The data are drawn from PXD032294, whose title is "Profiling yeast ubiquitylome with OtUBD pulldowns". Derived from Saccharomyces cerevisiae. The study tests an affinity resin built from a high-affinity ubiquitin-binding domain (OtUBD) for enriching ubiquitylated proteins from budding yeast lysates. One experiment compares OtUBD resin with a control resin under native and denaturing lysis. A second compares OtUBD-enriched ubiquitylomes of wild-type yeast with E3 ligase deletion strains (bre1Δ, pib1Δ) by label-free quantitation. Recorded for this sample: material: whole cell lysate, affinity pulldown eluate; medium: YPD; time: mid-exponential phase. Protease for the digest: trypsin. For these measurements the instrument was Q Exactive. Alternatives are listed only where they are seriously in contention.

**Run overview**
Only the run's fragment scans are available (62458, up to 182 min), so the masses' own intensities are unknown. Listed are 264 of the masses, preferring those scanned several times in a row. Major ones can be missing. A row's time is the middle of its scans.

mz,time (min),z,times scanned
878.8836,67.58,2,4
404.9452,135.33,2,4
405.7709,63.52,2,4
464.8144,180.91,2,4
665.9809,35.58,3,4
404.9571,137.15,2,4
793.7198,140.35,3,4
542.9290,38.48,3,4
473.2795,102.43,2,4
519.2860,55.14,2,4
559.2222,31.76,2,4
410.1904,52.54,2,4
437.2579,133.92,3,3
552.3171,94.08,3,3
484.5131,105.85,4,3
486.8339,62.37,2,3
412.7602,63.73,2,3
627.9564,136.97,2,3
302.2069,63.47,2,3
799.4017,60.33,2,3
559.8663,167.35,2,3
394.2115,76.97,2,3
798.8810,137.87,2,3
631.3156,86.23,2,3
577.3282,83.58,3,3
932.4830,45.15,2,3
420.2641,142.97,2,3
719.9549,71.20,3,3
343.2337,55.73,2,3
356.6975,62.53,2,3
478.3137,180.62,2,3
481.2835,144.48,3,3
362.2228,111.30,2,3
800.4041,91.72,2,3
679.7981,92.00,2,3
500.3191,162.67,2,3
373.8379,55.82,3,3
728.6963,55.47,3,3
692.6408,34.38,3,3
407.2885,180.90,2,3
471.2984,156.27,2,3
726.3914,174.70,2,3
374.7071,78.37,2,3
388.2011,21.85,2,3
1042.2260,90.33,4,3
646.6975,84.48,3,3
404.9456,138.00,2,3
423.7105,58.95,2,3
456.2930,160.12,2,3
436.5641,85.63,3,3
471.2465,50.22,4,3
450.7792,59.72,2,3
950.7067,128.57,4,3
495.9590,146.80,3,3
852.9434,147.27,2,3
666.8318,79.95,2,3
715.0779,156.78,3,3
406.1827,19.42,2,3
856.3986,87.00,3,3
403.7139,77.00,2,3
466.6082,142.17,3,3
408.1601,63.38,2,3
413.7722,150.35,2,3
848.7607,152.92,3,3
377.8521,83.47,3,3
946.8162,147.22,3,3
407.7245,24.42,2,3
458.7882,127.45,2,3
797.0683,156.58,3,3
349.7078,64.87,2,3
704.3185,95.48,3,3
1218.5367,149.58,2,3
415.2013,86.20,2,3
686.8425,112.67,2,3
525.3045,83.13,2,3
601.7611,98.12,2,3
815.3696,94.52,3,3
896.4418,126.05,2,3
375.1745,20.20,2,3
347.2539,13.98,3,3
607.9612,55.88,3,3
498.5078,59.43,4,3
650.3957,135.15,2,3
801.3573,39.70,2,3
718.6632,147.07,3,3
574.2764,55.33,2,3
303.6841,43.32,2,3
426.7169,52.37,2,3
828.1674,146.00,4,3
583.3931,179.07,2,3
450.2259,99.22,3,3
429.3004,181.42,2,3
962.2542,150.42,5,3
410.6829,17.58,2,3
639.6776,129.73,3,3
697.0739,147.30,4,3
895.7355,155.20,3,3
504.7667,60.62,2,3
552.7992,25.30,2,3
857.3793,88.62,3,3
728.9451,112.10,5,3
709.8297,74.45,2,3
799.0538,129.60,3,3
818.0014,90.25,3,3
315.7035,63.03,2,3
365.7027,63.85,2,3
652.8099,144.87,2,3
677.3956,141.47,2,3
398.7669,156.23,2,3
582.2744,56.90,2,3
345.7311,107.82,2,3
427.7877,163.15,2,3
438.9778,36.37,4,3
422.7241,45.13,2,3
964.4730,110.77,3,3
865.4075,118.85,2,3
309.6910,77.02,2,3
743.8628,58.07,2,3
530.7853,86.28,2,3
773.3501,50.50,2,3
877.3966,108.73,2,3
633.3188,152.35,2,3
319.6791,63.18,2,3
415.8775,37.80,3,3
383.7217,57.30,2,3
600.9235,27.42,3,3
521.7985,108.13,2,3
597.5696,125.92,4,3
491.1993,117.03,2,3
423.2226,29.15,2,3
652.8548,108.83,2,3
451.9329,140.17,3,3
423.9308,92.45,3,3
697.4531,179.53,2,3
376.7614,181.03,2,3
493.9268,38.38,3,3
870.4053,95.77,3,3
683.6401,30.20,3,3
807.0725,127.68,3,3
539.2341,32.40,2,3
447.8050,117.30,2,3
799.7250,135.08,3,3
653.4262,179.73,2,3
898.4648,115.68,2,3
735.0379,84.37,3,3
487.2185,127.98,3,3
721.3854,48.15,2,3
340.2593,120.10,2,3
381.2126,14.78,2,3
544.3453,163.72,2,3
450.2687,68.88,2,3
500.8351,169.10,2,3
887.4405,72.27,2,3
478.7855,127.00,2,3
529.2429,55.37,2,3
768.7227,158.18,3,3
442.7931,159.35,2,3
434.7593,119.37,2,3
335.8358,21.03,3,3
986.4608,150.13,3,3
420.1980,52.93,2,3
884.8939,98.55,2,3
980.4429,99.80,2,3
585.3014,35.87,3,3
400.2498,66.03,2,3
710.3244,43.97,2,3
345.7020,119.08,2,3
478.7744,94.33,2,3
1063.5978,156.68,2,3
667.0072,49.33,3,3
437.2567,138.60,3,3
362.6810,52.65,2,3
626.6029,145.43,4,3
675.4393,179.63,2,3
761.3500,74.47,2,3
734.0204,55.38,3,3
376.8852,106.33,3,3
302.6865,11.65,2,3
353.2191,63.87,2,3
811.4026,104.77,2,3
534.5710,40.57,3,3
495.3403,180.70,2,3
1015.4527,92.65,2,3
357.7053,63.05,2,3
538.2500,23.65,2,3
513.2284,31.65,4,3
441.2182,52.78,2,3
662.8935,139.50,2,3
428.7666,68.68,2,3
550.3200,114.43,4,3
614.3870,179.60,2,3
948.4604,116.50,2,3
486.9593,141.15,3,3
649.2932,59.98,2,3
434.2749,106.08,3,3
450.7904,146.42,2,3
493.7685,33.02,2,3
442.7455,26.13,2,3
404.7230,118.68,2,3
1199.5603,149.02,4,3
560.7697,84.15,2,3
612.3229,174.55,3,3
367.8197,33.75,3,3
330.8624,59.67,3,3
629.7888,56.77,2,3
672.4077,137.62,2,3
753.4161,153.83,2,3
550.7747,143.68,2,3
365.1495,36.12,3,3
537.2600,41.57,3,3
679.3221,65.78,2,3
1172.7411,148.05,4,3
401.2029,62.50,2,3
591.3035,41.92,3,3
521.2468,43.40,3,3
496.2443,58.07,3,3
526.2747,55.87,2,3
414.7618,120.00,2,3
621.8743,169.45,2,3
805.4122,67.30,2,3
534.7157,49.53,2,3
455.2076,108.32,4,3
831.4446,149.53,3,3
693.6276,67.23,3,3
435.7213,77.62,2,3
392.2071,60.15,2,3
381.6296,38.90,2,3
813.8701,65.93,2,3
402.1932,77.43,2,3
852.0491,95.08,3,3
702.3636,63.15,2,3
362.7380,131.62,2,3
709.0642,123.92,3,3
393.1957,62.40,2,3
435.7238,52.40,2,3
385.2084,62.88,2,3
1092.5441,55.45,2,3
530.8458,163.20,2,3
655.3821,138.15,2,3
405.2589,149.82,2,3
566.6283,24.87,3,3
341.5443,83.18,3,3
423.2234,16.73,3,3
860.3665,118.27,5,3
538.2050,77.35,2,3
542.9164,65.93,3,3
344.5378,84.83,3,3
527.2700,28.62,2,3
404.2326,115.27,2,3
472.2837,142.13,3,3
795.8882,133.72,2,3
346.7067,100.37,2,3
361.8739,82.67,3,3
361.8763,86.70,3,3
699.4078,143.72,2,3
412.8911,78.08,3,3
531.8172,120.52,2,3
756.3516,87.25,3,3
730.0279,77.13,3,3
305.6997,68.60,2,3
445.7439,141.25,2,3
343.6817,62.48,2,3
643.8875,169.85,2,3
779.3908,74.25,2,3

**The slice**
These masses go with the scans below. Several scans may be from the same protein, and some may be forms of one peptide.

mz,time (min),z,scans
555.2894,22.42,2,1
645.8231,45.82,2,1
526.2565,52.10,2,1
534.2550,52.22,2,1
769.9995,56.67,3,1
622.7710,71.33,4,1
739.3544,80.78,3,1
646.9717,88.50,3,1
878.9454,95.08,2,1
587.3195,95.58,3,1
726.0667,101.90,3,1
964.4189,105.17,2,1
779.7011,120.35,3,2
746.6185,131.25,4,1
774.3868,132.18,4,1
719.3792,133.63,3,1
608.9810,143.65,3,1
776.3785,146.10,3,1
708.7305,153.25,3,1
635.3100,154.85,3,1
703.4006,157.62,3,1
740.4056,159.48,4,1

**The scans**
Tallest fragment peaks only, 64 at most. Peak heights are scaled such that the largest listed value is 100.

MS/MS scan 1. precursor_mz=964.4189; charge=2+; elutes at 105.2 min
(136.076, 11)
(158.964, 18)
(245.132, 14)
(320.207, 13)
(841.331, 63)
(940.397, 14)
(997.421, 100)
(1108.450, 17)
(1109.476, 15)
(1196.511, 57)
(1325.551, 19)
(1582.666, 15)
Putative peptide: IMTEQEAQGVSMGEMMR
Reliability: 0.90
Not ruled out: none in contention
Protein: Polyamine transporter 3 (TPO3, Q06451)
Assignments: 245.132 = b2 | 841.331 = y7 | 940.397 = y8 | 997.421 = y9 | 1108.450 = y10-NH3 | 1196.511 = y11 | 1325.551 = y12 | 1582.666 = y14

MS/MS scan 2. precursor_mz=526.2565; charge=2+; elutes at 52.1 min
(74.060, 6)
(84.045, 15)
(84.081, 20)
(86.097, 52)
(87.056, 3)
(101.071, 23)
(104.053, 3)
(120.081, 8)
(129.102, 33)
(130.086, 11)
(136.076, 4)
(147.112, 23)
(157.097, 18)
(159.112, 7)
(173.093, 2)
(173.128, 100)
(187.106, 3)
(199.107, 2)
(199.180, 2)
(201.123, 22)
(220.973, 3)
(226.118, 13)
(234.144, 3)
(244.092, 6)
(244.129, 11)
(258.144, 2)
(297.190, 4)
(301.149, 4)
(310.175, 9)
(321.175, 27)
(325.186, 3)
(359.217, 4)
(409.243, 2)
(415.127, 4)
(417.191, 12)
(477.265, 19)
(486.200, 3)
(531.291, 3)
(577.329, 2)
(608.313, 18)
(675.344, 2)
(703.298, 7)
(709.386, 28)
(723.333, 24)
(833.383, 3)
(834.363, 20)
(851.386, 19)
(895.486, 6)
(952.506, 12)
Putative peptide: SLQDMGVSSK
Reliability: 0.99
Not ruled out: none in contention
Protein: Polyamine transporter 3 (TPO3, Q06451)
Assignments: 84.045 = Imm-Q-NH3 | 84.081 = Imm-K-NH3 | 86.097 = Imm-L/I | 101.071 = Imm-Q | 104.053 = Imm-M | 129.102 = y1-H2O | 130.086 = y1-NH3 | 147.112 = y1 | 157.097 = GV internal | 159.112 = VS-CO internal | 173.128 = a2 | 187.106 = VS internal | 201.123 = b2 | 226.118 = GVS-H2O internal | 234.144 = y2 | 244.092 = QD internal | 244.129 = GVS internal | 321.175 = y3 | 417.191 = y8-H2O(2+) | 477.265 = y5 | 608.313 = y6 | 723.333 = y7 | 833.383 = y8-H2O | 834.363 = y8-NH3 | 851.386 = y8

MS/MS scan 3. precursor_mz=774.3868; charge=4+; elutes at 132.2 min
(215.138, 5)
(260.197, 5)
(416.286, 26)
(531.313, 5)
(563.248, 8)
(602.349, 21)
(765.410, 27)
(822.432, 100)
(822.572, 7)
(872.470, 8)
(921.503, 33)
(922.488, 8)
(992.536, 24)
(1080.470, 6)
Putative peptide: GAKPAEC(mmts)TYLEAHKDTDLLAVGYADGVIK
Reliability: 0.90
Not ruled out: none in contention
Protein: U3 small nucleolar RNA-associated protein 12 (DIP2, Q12220)
Assignments: 260.197 = y2 | 416.286 = y4 | 531.313 = y5 | 602.349 = y6 | 765.410 = y7 | 822.432 = y8 | 921.503 = y9 | 992.536 = y10 | 1080.470 = b10

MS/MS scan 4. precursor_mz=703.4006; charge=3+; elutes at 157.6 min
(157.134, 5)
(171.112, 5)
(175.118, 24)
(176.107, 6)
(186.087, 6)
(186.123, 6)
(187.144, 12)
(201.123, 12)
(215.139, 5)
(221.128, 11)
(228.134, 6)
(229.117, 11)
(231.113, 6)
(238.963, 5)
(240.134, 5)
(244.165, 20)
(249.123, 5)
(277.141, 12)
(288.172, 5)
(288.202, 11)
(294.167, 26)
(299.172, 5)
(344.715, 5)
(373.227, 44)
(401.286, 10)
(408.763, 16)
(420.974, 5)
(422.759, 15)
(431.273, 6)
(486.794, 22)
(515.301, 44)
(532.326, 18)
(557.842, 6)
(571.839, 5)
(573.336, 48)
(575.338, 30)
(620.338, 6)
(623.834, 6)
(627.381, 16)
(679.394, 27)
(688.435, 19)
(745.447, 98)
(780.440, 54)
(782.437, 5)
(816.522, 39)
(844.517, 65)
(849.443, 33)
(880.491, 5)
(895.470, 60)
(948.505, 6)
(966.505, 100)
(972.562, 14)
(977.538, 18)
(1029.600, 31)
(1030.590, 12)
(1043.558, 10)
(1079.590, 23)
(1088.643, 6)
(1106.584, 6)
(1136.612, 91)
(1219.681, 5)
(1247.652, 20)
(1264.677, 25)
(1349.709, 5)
Putative peptide: HRPIALGVQGLADTFMLLR
Reliability: 0.99
Not ruled out: none in contention
Protein: Ribonucleoside-diphosphate reductase large chain 1 (RNR1, P21524)
Assignments: 171.112 = LG internal | 175.118 = y1 | 186.087 = QG internal | 221.128 = TF-CO internal | 228.134 = VQ internal | 231.113 = TF-H2O internal | 249.123 = TF internal | 277.141 = b2-NH3 | 288.172 = b5(2+) | 288.202 = y2 | 294.167 = b2 | 299.172 = QGL internal | 344.715 = b6(2+) | 373.227 = b7(2+) | 401.286 = y3 | 422.759 = b8(2+) | 486.794 = b9(2+) | 515.301 = b10(2+) | 532.326 = y4 | 571.839 = b11(2+) | 575.338 = b5 | 623.834 = y11-H2O(2+) | 679.394 = y5 | 745.447 = b7 | 780.440 = y6 | 816.522 = a8 | 844.517 = b8 | 895.470 = y7 | 948.505 = y8-H2O | 966.505 = y8 | 972.562 = b9 | 977.538 = y18-NH3(2+) | 1029.600 = b10 | 1079.590 = y9 | 1136.612 = y10 | 1247.652 = y11-NH3 | 1264.677 = y11

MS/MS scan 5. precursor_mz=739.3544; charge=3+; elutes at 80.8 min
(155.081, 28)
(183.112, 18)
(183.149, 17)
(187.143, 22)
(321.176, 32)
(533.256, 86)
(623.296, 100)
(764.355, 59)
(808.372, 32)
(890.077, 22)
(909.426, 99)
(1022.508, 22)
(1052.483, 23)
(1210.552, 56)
Putative peptide: KNN(deam)GSYVLDNSLTNAGTGSSSK as its M+1 isotope
Reliability: 0.75
Not ruled out: KN(deam)NGSYVLDNSLTNAGTGSSSK as its M+1 isotope (0.15)
Protein: Ras-like protein 1 (RAS1, P01119)
Assignments for the first candidate: 321.176 = y3 | 623.296 = y7 | 764.355 = b7 | 808.372 = y9 | 909.426 = y10 | 1022.508 = y11

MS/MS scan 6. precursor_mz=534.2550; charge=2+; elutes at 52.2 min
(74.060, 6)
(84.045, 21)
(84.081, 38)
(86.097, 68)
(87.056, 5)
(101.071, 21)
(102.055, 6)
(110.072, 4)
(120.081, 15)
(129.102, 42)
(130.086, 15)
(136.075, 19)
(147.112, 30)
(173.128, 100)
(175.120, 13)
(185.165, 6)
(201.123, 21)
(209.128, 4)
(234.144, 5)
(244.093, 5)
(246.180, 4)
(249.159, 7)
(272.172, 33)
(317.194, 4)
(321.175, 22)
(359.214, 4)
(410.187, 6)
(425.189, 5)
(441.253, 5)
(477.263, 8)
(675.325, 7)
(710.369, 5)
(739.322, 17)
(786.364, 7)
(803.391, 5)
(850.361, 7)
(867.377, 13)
Compared with scan 2, this peptide measures about 16.00 Da heavier. The peaks in common include that scan's b2, y1, y2, y3 and y5. Shifted by that mass: that scan's y7 to 739.322, y8 to 867.377.
Putative peptide: SLQDM(ox)GVSSK
Reliability: 0.99
Not ruled out: none in contention
Protein: Polyamine transporter 3 (TPO3, Q06451)
Assignments: 84.045 = Imm-Q-NH3 | 84.081 = Imm-K-NH3 | 86.097 = Imm-L/I | 101.071 = Imm-Q | 129.102 = y1-H2O | 130.086 = y1-NH3 | 147.112 = y1 | 173.128 = a2 | 201.123 = b2 | 234.144 = y2 | 244.093 = QD internal | 321.175 = y3 | 425.189 = y8-H2O(2+) | 477.263 = y5 | 675.325 = y7-CH4SO | 739.322 = y7 | 850.361 = y8-NH3 | 867.377 = y8

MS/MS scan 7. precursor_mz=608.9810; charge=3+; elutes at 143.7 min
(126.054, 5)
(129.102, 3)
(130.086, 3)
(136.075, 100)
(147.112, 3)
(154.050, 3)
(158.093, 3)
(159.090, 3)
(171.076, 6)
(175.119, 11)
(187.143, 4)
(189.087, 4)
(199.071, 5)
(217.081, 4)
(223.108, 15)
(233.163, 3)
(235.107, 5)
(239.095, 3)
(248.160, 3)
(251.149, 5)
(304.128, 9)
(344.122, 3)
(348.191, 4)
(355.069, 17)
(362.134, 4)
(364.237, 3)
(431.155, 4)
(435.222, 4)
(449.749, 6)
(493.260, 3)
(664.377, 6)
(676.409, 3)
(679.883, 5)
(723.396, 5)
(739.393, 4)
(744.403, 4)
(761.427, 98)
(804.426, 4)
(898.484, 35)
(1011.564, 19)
Putative peptide: ESYSSFILHPFQTIR
Reliability: 0.99
Not ruled out: none in contention
Protein: U3 small nucleolar RNA-associated protein 12 (DIP2, Q12220)
Assignments: 136.075 = Imm-Y | 158.093 = y1-NH3 | 175.119 = y1 | 189.087 = a2 | 199.071 = b2-H2O | 217.081 = b2 | 235.107 = SF internal | 251.149 = LH internal | 348.191 = SFI internal | 362.134 = b3-H2O | 435.222 = SSFI internal | 449.749 = y7(2+) | 664.377 = y5 | 679.883 = y11(2+) | 723.396 = y12(2+) | 744.403 = y6-NH3 | 761.427 = y6 | 898.484 = y7 | 1011.564 = y8

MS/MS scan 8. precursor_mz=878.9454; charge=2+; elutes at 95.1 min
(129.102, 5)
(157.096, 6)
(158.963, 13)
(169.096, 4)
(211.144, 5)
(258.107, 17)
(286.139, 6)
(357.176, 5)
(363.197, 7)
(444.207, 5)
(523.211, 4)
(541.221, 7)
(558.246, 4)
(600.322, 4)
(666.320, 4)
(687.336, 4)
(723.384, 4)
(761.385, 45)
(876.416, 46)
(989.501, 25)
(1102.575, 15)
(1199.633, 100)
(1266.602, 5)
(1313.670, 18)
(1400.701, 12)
Putative peptide: VGEASNPLLDGNNLSTR
Reliability: 0.99
Not ruled out: none in contention
Protein: Transcription initiation factor IIB (SUA7, P29055)
Assignments: 129.102 = a2 | 157.096 = b2 | 211.144 = PL internal | 258.107 = GEA internal | 286.139 = b3 | 357.176 = b4 | 363.197 = y3 | 444.207 = b5 | 541.221 = b6-NH3 | 558.246 = b6 | 600.322 = y11(2+) | 687.336 = y6-NH3 | 761.385 = y7 | 876.416 = y8 | 989.501 = y9 | 1102.575 = y10 | 1199.633 = y11 | 1313.670 = y12 | 1400.701 = y13

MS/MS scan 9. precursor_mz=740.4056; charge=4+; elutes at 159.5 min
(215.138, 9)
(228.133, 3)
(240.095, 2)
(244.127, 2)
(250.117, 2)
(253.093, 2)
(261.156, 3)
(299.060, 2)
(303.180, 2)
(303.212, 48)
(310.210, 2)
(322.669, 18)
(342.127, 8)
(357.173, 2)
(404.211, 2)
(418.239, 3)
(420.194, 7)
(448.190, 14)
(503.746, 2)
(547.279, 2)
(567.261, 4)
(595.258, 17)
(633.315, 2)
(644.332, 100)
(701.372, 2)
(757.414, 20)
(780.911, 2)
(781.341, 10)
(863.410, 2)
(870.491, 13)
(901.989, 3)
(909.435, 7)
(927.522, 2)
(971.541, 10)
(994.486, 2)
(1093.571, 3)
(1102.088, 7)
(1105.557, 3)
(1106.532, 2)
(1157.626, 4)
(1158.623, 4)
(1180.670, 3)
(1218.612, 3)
Putative peptide: (pyro)-QQAHFWKPVLNLDKLWTLIPEDKR
Reliability: 0.99
Not ruled out: none in contention
Protein: Large ribosomal subunit protein uL15 (RPL28, P02406)
Assignments: 215.138 = TL internal | 228.133 = LN internal | 240.095 = b2 | 244.127 = DK internal | 303.212 = y2 | 310.210 = PVL internal | 322.669 = y5(2+) | 342.127 = PED internal | 418.239 = y3 | 420.194 = a4 | 448.190 = b4 | 503.746 = b8(2+) | 547.279 = y4 | 567.261 = a5 | 595.258 = b5 | 644.332 = y5 | 757.414 = y6 | 781.341 = b6 | 870.491 = y7 | 909.435 = b7 | 927.522 = y15(2+) | 971.541 = y8 | 1105.557 = b9 | 1157.626 = y9 | 1158.623 = y9 M+1

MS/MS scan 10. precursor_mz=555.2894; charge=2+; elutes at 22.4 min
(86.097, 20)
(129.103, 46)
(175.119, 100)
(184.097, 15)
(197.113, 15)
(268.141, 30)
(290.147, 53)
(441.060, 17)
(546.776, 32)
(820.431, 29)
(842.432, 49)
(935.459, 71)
Putative peptide: (pyro)-QRKPTPEDR
Reliability: 0.90
Not ruled out: none in contention
Protein: Polyamine transporter 3 (TPO3, Q06451) (or a close relative)
Assignments: 175.119 = y1 | 268.141 = b2 | 290.147 = y2 | 546.776 = p-NH3(2+) | 820.431 = b7 | 842.432 = y7 | 935.459 = b8

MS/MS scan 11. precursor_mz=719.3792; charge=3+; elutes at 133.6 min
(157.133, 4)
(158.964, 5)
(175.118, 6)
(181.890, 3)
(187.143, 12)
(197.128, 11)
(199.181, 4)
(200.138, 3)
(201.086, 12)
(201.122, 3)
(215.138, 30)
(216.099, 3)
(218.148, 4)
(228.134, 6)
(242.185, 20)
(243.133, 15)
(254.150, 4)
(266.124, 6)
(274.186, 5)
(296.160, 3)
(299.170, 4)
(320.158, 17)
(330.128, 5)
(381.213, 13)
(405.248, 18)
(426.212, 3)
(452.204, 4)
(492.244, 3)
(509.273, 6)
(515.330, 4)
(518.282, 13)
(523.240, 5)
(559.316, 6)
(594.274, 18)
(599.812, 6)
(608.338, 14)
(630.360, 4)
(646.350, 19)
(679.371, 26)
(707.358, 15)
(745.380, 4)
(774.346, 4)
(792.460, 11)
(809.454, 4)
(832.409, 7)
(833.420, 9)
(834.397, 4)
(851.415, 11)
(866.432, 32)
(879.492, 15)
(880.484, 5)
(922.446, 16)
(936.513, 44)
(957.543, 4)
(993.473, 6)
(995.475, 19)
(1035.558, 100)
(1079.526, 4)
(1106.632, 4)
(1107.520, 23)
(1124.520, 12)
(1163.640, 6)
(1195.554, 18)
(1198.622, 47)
Putative peptide: AGHWAAISGAAGGLGSLAVQYAK
Reliability: 0.99
Not ruled out: none in contention
Protein: Alcohol dehydrogenase 2 (ADH2, P00331)
Assignments: 200.138 = y2-H2O | 201.122 = y2-NH3 | 216.099 = SGA internal | 218.148 = y2 | 228.134 = GGL internal | 266.124 = b3 | 296.160 = y5-NH3(2+) | 299.170 = AVQ internal | 381.213 = y3 | 426.212 = b9(2+) | 452.204 = b4 | 492.244 = y4-NH3 | 509.273 = y4 | 523.240 = b5 | 594.274 = b6 | 608.338 = y5 | 679.371 = y6 | 707.358 = b7 | 792.460 = y7 | 851.415 = b9 | 879.492 = y8 | 922.446 = b10 | 936.513 = y9 | 993.473 = b11 | 1106.632 = y11 | 1107.520 = b13 | 1163.640 = y12

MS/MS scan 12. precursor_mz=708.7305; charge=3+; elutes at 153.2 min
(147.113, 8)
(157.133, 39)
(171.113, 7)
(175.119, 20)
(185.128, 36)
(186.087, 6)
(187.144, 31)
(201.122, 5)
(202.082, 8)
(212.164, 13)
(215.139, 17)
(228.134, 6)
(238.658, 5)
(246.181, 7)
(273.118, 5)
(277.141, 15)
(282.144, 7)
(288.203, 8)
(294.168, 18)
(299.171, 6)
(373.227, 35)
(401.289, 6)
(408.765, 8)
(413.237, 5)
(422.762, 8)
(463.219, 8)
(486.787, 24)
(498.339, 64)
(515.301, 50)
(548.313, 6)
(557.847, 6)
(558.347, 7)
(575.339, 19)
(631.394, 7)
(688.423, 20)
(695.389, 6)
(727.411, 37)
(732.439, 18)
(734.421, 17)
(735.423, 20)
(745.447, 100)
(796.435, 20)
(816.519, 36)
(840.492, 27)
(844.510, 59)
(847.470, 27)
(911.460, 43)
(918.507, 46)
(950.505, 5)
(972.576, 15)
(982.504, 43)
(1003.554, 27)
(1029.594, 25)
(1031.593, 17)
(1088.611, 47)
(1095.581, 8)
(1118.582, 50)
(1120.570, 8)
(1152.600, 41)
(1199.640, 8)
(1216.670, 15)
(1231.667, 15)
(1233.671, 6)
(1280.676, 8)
Compared with scan 4, this peptide measures about 15.99 Da heavier. Shared peaks include scan 4's b8(2+), b9, b9(2+), b10, b10(2+), y1, y2 and y3. Shifted by that mass: scan 4's y4 to 548.313, y5 to 695.389, y6 to 796.435, y7 to 911.460, y8 to 982.504.
Putative peptide: HRPIALGVQGLADTFM(ox)LLR
Reliability: 0.99
Not ruled out: none in contention
Protein: Ribonucleoside-diphosphate reductase large chain 1 (RNR1, P21524)
Assignments: 157.133 = IA-CO internal | 171.113 = LG internal | 175.119 = y1 | 185.128 = IA internal | 186.087 = QG internal | 228.134 = VQ internal | 277.141 = b2-NH3 | 288.203 = y2 | 294.168 = b2 | 299.171 = QGL internal | 373.227 = b7(2+) | 401.289 = y3 | 422.762 = b8(2+) | 486.787 = b9(2+) | 515.301 = b10(2+) | 548.313 = y4 | 575.339 = b5 | 631.394 = y5-CH4SO | 688.423 = b6 | 695.389 = y5 | 732.439 = y6-CH4SO | 745.447 = b7 | 796.435 = y6 | 816.519 = a8 | 844.510 = b8 | 847.470 = y7-CH4SO | 911.460 = y7 | 918.507 = y8-CH4SO | 972.576 = b9 | 982.504 = y8 | 1029.594 = b10 | 1031.593 = y9-CH4SO | 1088.611 = y10-CH4SO | 1095.581 = y9 | 1152.600 = y10 | 1216.670 = y11-CH4SO | 1280.676 = y11

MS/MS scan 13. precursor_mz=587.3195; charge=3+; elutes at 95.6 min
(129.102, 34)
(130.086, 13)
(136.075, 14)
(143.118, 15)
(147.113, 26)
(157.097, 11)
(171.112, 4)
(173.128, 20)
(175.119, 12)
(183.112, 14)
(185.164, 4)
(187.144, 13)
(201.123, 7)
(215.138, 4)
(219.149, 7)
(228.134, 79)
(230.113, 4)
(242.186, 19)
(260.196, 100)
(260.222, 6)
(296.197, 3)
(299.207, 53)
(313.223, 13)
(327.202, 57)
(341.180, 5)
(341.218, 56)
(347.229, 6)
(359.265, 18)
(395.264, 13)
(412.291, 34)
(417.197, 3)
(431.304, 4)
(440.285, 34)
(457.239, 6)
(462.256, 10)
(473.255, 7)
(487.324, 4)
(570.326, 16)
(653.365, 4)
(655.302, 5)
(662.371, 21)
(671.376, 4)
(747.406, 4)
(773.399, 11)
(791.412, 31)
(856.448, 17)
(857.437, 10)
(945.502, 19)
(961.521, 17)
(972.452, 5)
Putative peptide: KQAEITQGLESIDTVK
Reliability: 0.99
Not ruled out: none in contention
Protein: Oxygen-dependent coproporphyrinogen-III oxidase (HEM13, P11353)
Assignments: 129.102 = y1-H2O | 130.086 = y1-NH3 | 147.113 = y1 | 347.229 = y3 | 417.197 = SIDT internal | 457.239 = b4 | 462.256 = y4 | 570.326 = b5 | 653.365 = b6-H2O | 662.371 = y6 | 671.376 = b6 | 773.399 = y7-H2O | 791.412 = y7 | 856.448 = b8 | 961.521 = y9

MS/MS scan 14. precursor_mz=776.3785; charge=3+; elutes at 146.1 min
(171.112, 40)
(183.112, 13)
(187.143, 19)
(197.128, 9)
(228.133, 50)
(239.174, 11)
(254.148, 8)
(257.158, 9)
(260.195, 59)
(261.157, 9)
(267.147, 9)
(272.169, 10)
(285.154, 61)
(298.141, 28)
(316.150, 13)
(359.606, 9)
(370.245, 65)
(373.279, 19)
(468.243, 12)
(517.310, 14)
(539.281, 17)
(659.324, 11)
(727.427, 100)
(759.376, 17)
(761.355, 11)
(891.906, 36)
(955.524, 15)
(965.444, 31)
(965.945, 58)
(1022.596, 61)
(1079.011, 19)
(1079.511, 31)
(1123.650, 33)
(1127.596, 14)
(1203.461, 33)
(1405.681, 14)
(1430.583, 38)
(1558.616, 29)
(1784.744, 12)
Putative peptide: GIGGIFFDDYDERDPQEILK
Reliability: 0.99
Not ruled out: none in contention
Protein: Oxygen-dependent coproporphyrinogen-III oxidase (HEM13, P11353)
Assignments: 171.112 = b2 | 187.143 = y3(2+) | 228.133 = b3 | 257.158 = a4 | 260.195 = y2 | 261.157 = IF internal | 267.147 = b4-H2O | 285.154 = b4 | 373.279 = y3 | 468.243 = PQEI internal | 727.427 = y6 | 891.906 = y14(2+) | 965.444 = y15(2+) | 965.945 = y15(2+) M+1 | 1079.011 = y18(2+) | 1079.511 = y18(2+) M+1 | 1127.596 = y9 | 1405.681 = y11

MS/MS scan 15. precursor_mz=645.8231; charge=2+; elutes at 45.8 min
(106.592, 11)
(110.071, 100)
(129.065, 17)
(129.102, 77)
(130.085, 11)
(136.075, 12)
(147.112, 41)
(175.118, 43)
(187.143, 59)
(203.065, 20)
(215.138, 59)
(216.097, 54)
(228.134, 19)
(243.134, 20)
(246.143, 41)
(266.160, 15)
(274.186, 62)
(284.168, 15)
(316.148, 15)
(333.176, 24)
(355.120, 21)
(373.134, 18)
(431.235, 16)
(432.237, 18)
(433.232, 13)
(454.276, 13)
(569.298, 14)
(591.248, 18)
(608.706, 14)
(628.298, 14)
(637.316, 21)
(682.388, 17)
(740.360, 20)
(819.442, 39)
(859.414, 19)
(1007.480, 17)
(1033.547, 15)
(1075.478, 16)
Putative peptide: EQDVHLDGIHK
Reliability: 0.99
Not ruled out: none in contention
Protein: t-SNARE affecting a late Golgi compartment protein 1 (TLG1, Q03322)
Assignments: 110.071 = Imm-H | 129.102 = y1-H2O | 130.085 = y1-NH3 | 147.112 = y1 | 266.160 = y2-H2O | 284.168 = y2 | 355.120 = b3-H2O | 373.134 = b3 | 454.276 = y4 | 569.298 = y5 | 591.248 = b5-H2O | 637.316 = p-NH3(2+) | 682.388 = y6 | 819.442 = y7 | 1007.480 = b9 | 1033.547 = y9

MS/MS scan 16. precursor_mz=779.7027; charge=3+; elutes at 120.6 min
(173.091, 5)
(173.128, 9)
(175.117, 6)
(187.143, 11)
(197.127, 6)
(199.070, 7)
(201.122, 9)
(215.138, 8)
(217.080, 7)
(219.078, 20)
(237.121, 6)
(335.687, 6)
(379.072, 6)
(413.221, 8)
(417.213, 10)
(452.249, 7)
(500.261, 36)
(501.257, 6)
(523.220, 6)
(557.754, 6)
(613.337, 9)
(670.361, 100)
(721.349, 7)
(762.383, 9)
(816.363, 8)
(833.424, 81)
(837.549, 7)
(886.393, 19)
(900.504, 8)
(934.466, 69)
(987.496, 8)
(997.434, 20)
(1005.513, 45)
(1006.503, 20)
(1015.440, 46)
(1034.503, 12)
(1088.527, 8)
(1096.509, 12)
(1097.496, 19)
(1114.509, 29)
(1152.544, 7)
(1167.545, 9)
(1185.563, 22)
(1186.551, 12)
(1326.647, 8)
Putative peptide: ESYANHLAEVAM(ox)ATYGLSHTR
Reliability: 0.90
Not ruled out: none in contention
Protein: Pleiotropic ABC efflux transporter of multiple drugs (PDR5, P33302)
Assignments: 173.091 = AT internal | 173.128 = LS-CO internal | 175.117 = y1 | 199.070 = b2-H2O | 201.122 = LS internal | 217.080 = b2 | 219.078 = AM(ox) internal | 335.687 = y6(2+) | 413.221 = y3 | 417.213 = y7(2+) | 500.261 = y4 | 557.754 = b10(2+) | 613.337 = y5 | 670.361 = y6 | 833.424 = y7 | 886.393 = b8 | 934.466 = y8 | 987.496 = y9-H2O | 997.434 = b9-H2O | 1005.513 = y9 | 1015.440 = b9 | 1096.509 = b10-H2O | 1097.496 = b10-NH3 | 1114.509 = b10 | 1152.544 = y10 | 1167.545 = b11-H2O | 1185.563 = b11

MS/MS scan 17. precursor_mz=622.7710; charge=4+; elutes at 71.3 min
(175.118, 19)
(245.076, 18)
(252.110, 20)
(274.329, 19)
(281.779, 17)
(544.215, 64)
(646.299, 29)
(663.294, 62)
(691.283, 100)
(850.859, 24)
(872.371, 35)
Putative peptide: HNYEFVDEYDQQEKESNSAR
Reliability: 0.90
Not ruled out: none in contention
Protein: U3 small nucleolar RNA-associated protein 12 (DIP2, Q12220)
Assignments: 175.118 = y1 | 245.076 = DE internal | 252.110 = b2 | 544.215 = b4 | 646.299 = y11(2+) | 663.294 = y6 | 691.283 = b5

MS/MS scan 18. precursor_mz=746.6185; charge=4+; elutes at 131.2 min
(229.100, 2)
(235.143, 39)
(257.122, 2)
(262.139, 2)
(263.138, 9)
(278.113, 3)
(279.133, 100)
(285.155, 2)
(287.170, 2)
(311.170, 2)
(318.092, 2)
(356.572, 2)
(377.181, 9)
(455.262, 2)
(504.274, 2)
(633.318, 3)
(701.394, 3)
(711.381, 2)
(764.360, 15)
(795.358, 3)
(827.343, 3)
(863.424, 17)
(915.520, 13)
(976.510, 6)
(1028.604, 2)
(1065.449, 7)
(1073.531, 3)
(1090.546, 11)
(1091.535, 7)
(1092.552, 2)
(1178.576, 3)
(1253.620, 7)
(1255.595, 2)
Putative peptide: YVNAATGKPAPMISDDVYNIVMENKDK
Reliability: 0.90
Not ruled out: none in contention
Protein: Ribonucleoside-diphosphate reductase large chain 1 (RNR1, P21524)
Assignments: 229.100 = PM internal | 235.143 = a2 | 257.122 = NAA internal | 262.139 = y2 | 263.138 = b2 | 278.113 = YN internal | 285.155 = VNA internal | 287.170 = TGK internal | 318.092 = SDD internal | 377.181 = b3 | 504.274 = y4 | 633.318 = y5 | 764.360 = y6 | 863.424 = y7 | 976.510 = y8 | 1073.531 = y9-NH3 | 1090.546 = y9 | 1253.620 = y10

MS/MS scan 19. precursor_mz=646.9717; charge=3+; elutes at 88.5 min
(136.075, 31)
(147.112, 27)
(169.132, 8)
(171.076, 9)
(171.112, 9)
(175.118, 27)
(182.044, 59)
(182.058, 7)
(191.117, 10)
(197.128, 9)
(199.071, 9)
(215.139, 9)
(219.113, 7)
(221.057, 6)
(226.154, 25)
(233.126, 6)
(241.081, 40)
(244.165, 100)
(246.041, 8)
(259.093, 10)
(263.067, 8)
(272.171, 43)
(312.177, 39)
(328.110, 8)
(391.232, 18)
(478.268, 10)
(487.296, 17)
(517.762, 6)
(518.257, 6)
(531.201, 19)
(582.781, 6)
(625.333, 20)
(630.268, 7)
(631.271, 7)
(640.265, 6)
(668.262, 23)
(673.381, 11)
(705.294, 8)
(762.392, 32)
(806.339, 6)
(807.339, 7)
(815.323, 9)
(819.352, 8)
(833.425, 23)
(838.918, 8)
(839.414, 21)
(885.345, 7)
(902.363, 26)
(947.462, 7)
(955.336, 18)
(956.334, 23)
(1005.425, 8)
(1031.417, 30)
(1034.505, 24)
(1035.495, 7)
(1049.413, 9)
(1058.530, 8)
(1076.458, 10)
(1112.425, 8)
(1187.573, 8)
Putative peptide: DM(ox)PYTKEEQQWQAIR
Reliability: 0.90
Not ruled out: none in contention
Protein: Oxygen-dependent coproporphyrinogen-III oxidase (HEM13, P11353)
Assignments: 136.075 = Imm-Y | 175.118 = y1 | 199.071 = b2-CH4SO | 263.067 = b2 | 487.296 = y4 | 838.918 = y13(2+) | 1058.530 = y8 | 1187.573 = y9

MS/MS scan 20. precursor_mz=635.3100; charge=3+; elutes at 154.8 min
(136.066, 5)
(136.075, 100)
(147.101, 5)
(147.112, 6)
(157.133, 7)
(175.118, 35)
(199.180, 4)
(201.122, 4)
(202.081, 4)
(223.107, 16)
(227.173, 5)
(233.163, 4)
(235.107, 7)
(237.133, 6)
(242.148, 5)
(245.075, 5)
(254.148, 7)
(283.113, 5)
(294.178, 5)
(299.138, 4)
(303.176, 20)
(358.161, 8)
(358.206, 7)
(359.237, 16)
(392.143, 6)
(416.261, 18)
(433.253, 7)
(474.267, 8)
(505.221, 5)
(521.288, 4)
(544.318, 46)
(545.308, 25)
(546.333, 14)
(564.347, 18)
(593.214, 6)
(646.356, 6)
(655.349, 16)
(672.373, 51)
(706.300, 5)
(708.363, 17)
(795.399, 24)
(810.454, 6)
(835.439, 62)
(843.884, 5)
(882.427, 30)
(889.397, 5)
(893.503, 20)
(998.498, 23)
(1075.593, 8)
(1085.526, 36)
Putative peptide: NSFDELLSYYQQIQR
Reliability: 0.99
Not ruled out: none in contention
Protein: Ras-like protein 1 (RAS1, P01119)
Assignments: 136.075 = Imm-Y | 175.118 = y1 | 199.180 = LL-CO internal | 201.122 = LS internal | 202.081 = b2 | 227.173 = LL internal | 235.107 = SF internal | 242.148 = QI internal | 245.075 = DE internal | 303.176 = y2 | 358.161 = DEL internal | 392.143 = FDE internal | 416.261 = y3 | 544.318 = y4 | 593.214 = b5 | 655.349 = y5-NH3 | 672.373 = y5 | 706.300 = b6 | 835.439 = y6 | 889.397 = b8-NH3 | 998.498 = y7 | 1085.526 = y8

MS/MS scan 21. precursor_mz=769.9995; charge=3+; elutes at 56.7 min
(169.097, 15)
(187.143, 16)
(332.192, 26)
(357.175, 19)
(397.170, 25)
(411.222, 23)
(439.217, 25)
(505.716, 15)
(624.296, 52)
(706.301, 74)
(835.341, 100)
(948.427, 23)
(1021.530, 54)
Putative peptide: QIDGASSPSSNEDALESDNNEK as its M+1 isotope
Reliability: 0.55
Not ruled out: none in contention
Protein: Polyamine transporter 3 (TPO3, Q06451), if the peptide is right
Assignments: 357.175 = b3 | 397.170 = b4-NH3 | 706.301 = y6 | 835.341 = y7 | 948.427 = y8

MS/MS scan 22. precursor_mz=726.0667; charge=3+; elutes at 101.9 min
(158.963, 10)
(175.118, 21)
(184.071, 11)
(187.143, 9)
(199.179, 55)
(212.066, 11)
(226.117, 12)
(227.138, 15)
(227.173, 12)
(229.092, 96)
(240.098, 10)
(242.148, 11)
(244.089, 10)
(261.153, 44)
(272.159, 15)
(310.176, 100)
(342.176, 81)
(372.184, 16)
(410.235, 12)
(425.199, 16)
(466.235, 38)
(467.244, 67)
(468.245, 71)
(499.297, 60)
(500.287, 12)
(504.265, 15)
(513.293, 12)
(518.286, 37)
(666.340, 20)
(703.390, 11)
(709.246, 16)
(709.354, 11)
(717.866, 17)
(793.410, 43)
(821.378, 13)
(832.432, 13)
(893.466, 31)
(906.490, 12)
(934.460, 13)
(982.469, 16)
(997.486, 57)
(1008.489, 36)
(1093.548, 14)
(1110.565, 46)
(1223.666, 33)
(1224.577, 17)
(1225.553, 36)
Putative peptide: none found

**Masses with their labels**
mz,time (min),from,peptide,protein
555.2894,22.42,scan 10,(pyro)-QRKPTPEDR,TPO3 (or a close relative)
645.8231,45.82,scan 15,EQDVHLDGIHK,TLG1
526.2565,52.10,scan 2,SLQDMGVSSK,TPO3
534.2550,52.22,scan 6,SLQDM(ox)GVSSK,TPO3
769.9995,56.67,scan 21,QIDGASSPSSNEDALESDNNEK as its M+1 isotope (uncertain),"TPO3, if the peptide is right"
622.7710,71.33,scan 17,HNYEFVDEYDQQEKESNSAR,DIP2
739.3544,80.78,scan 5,KNN(deam)GSYVLDNSLTNAGTGSSSK as its M+1 isotope (uncertain),RAS1
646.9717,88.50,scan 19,DM(ox)PYTKEEQQWQAIR,HEM13
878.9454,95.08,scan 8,VGEASNPLLDGNNLSTR,SUA7
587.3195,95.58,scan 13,KQAEITQGLESIDTVK,HEM13
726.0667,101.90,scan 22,not assigned,-
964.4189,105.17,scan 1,IMTEQEAQGVSMGEMMR,TPO3
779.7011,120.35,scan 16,ESYANHLAEVAM(ox)ATYGLSHTR,PDR5
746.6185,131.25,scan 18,YVNAATGKPAPMISDDVYNIVMENKDK,RNR1
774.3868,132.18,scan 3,GAKPAEC(mmts)TYLEAHKDTDLLAVGYADGVIK,DIP2
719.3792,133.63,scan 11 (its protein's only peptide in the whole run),AGHWAAISGAAGGLGSLAVQYAK,ADH2 (rests on one peptide)
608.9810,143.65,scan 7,ESYSSFILHPFQTIR,DIP2
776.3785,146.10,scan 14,GIGGIFFDDYDERDPQEILK,HEM13
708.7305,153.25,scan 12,HRPIALGVQGLADTFM(ox)LLR,RNR1
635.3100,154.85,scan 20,NSFDELLSYYQQIQR,RAS1
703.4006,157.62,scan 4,HRPIALGVQGLADTFMLLR,RNR1
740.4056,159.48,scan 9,(pyro)-QQAHFWKPVLNLDKLWTLIPEDKR,RPL28

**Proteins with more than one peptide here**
- Scans 1, 2, 6 and 10: 3 peptides of Polyamine transporter 3 (TPO3, Q06451). These scans cover residues 55-64, 380-396 and 479-487 of its 622 residues. 1 of the peptides could also come from a close relative. Scan 21 may belong here too.
- Scans 3, 7 and 17: 3 peptides of U3 small nucleolar RNA-associated protein 12 (DIP2, Q12220). These scans cover residues 76-104, 319-333 and 916-935 of its 943 residues.
- Scans 4, 12 and 18: 2 peptides of Ribonucleoside-diphosphate reductase large chain 1 (RNR1, P21524). These scans cover residues 104-130 and 502-520 of its 888 residues.
- Scans 5 and 20: 2 peptides of Ras-like protein 1 (RAS1, P01119). These scans cover residues 95-109 and 207-228 of its 309 residues.
- Scans 13, 14 and 19: 3 peptides of Oxygen-dependent coproporphyrinogen-III oxidase (HEM13, P11353). These scans cover residues 23-38, 207-226 and 248-262 of its 328 residues.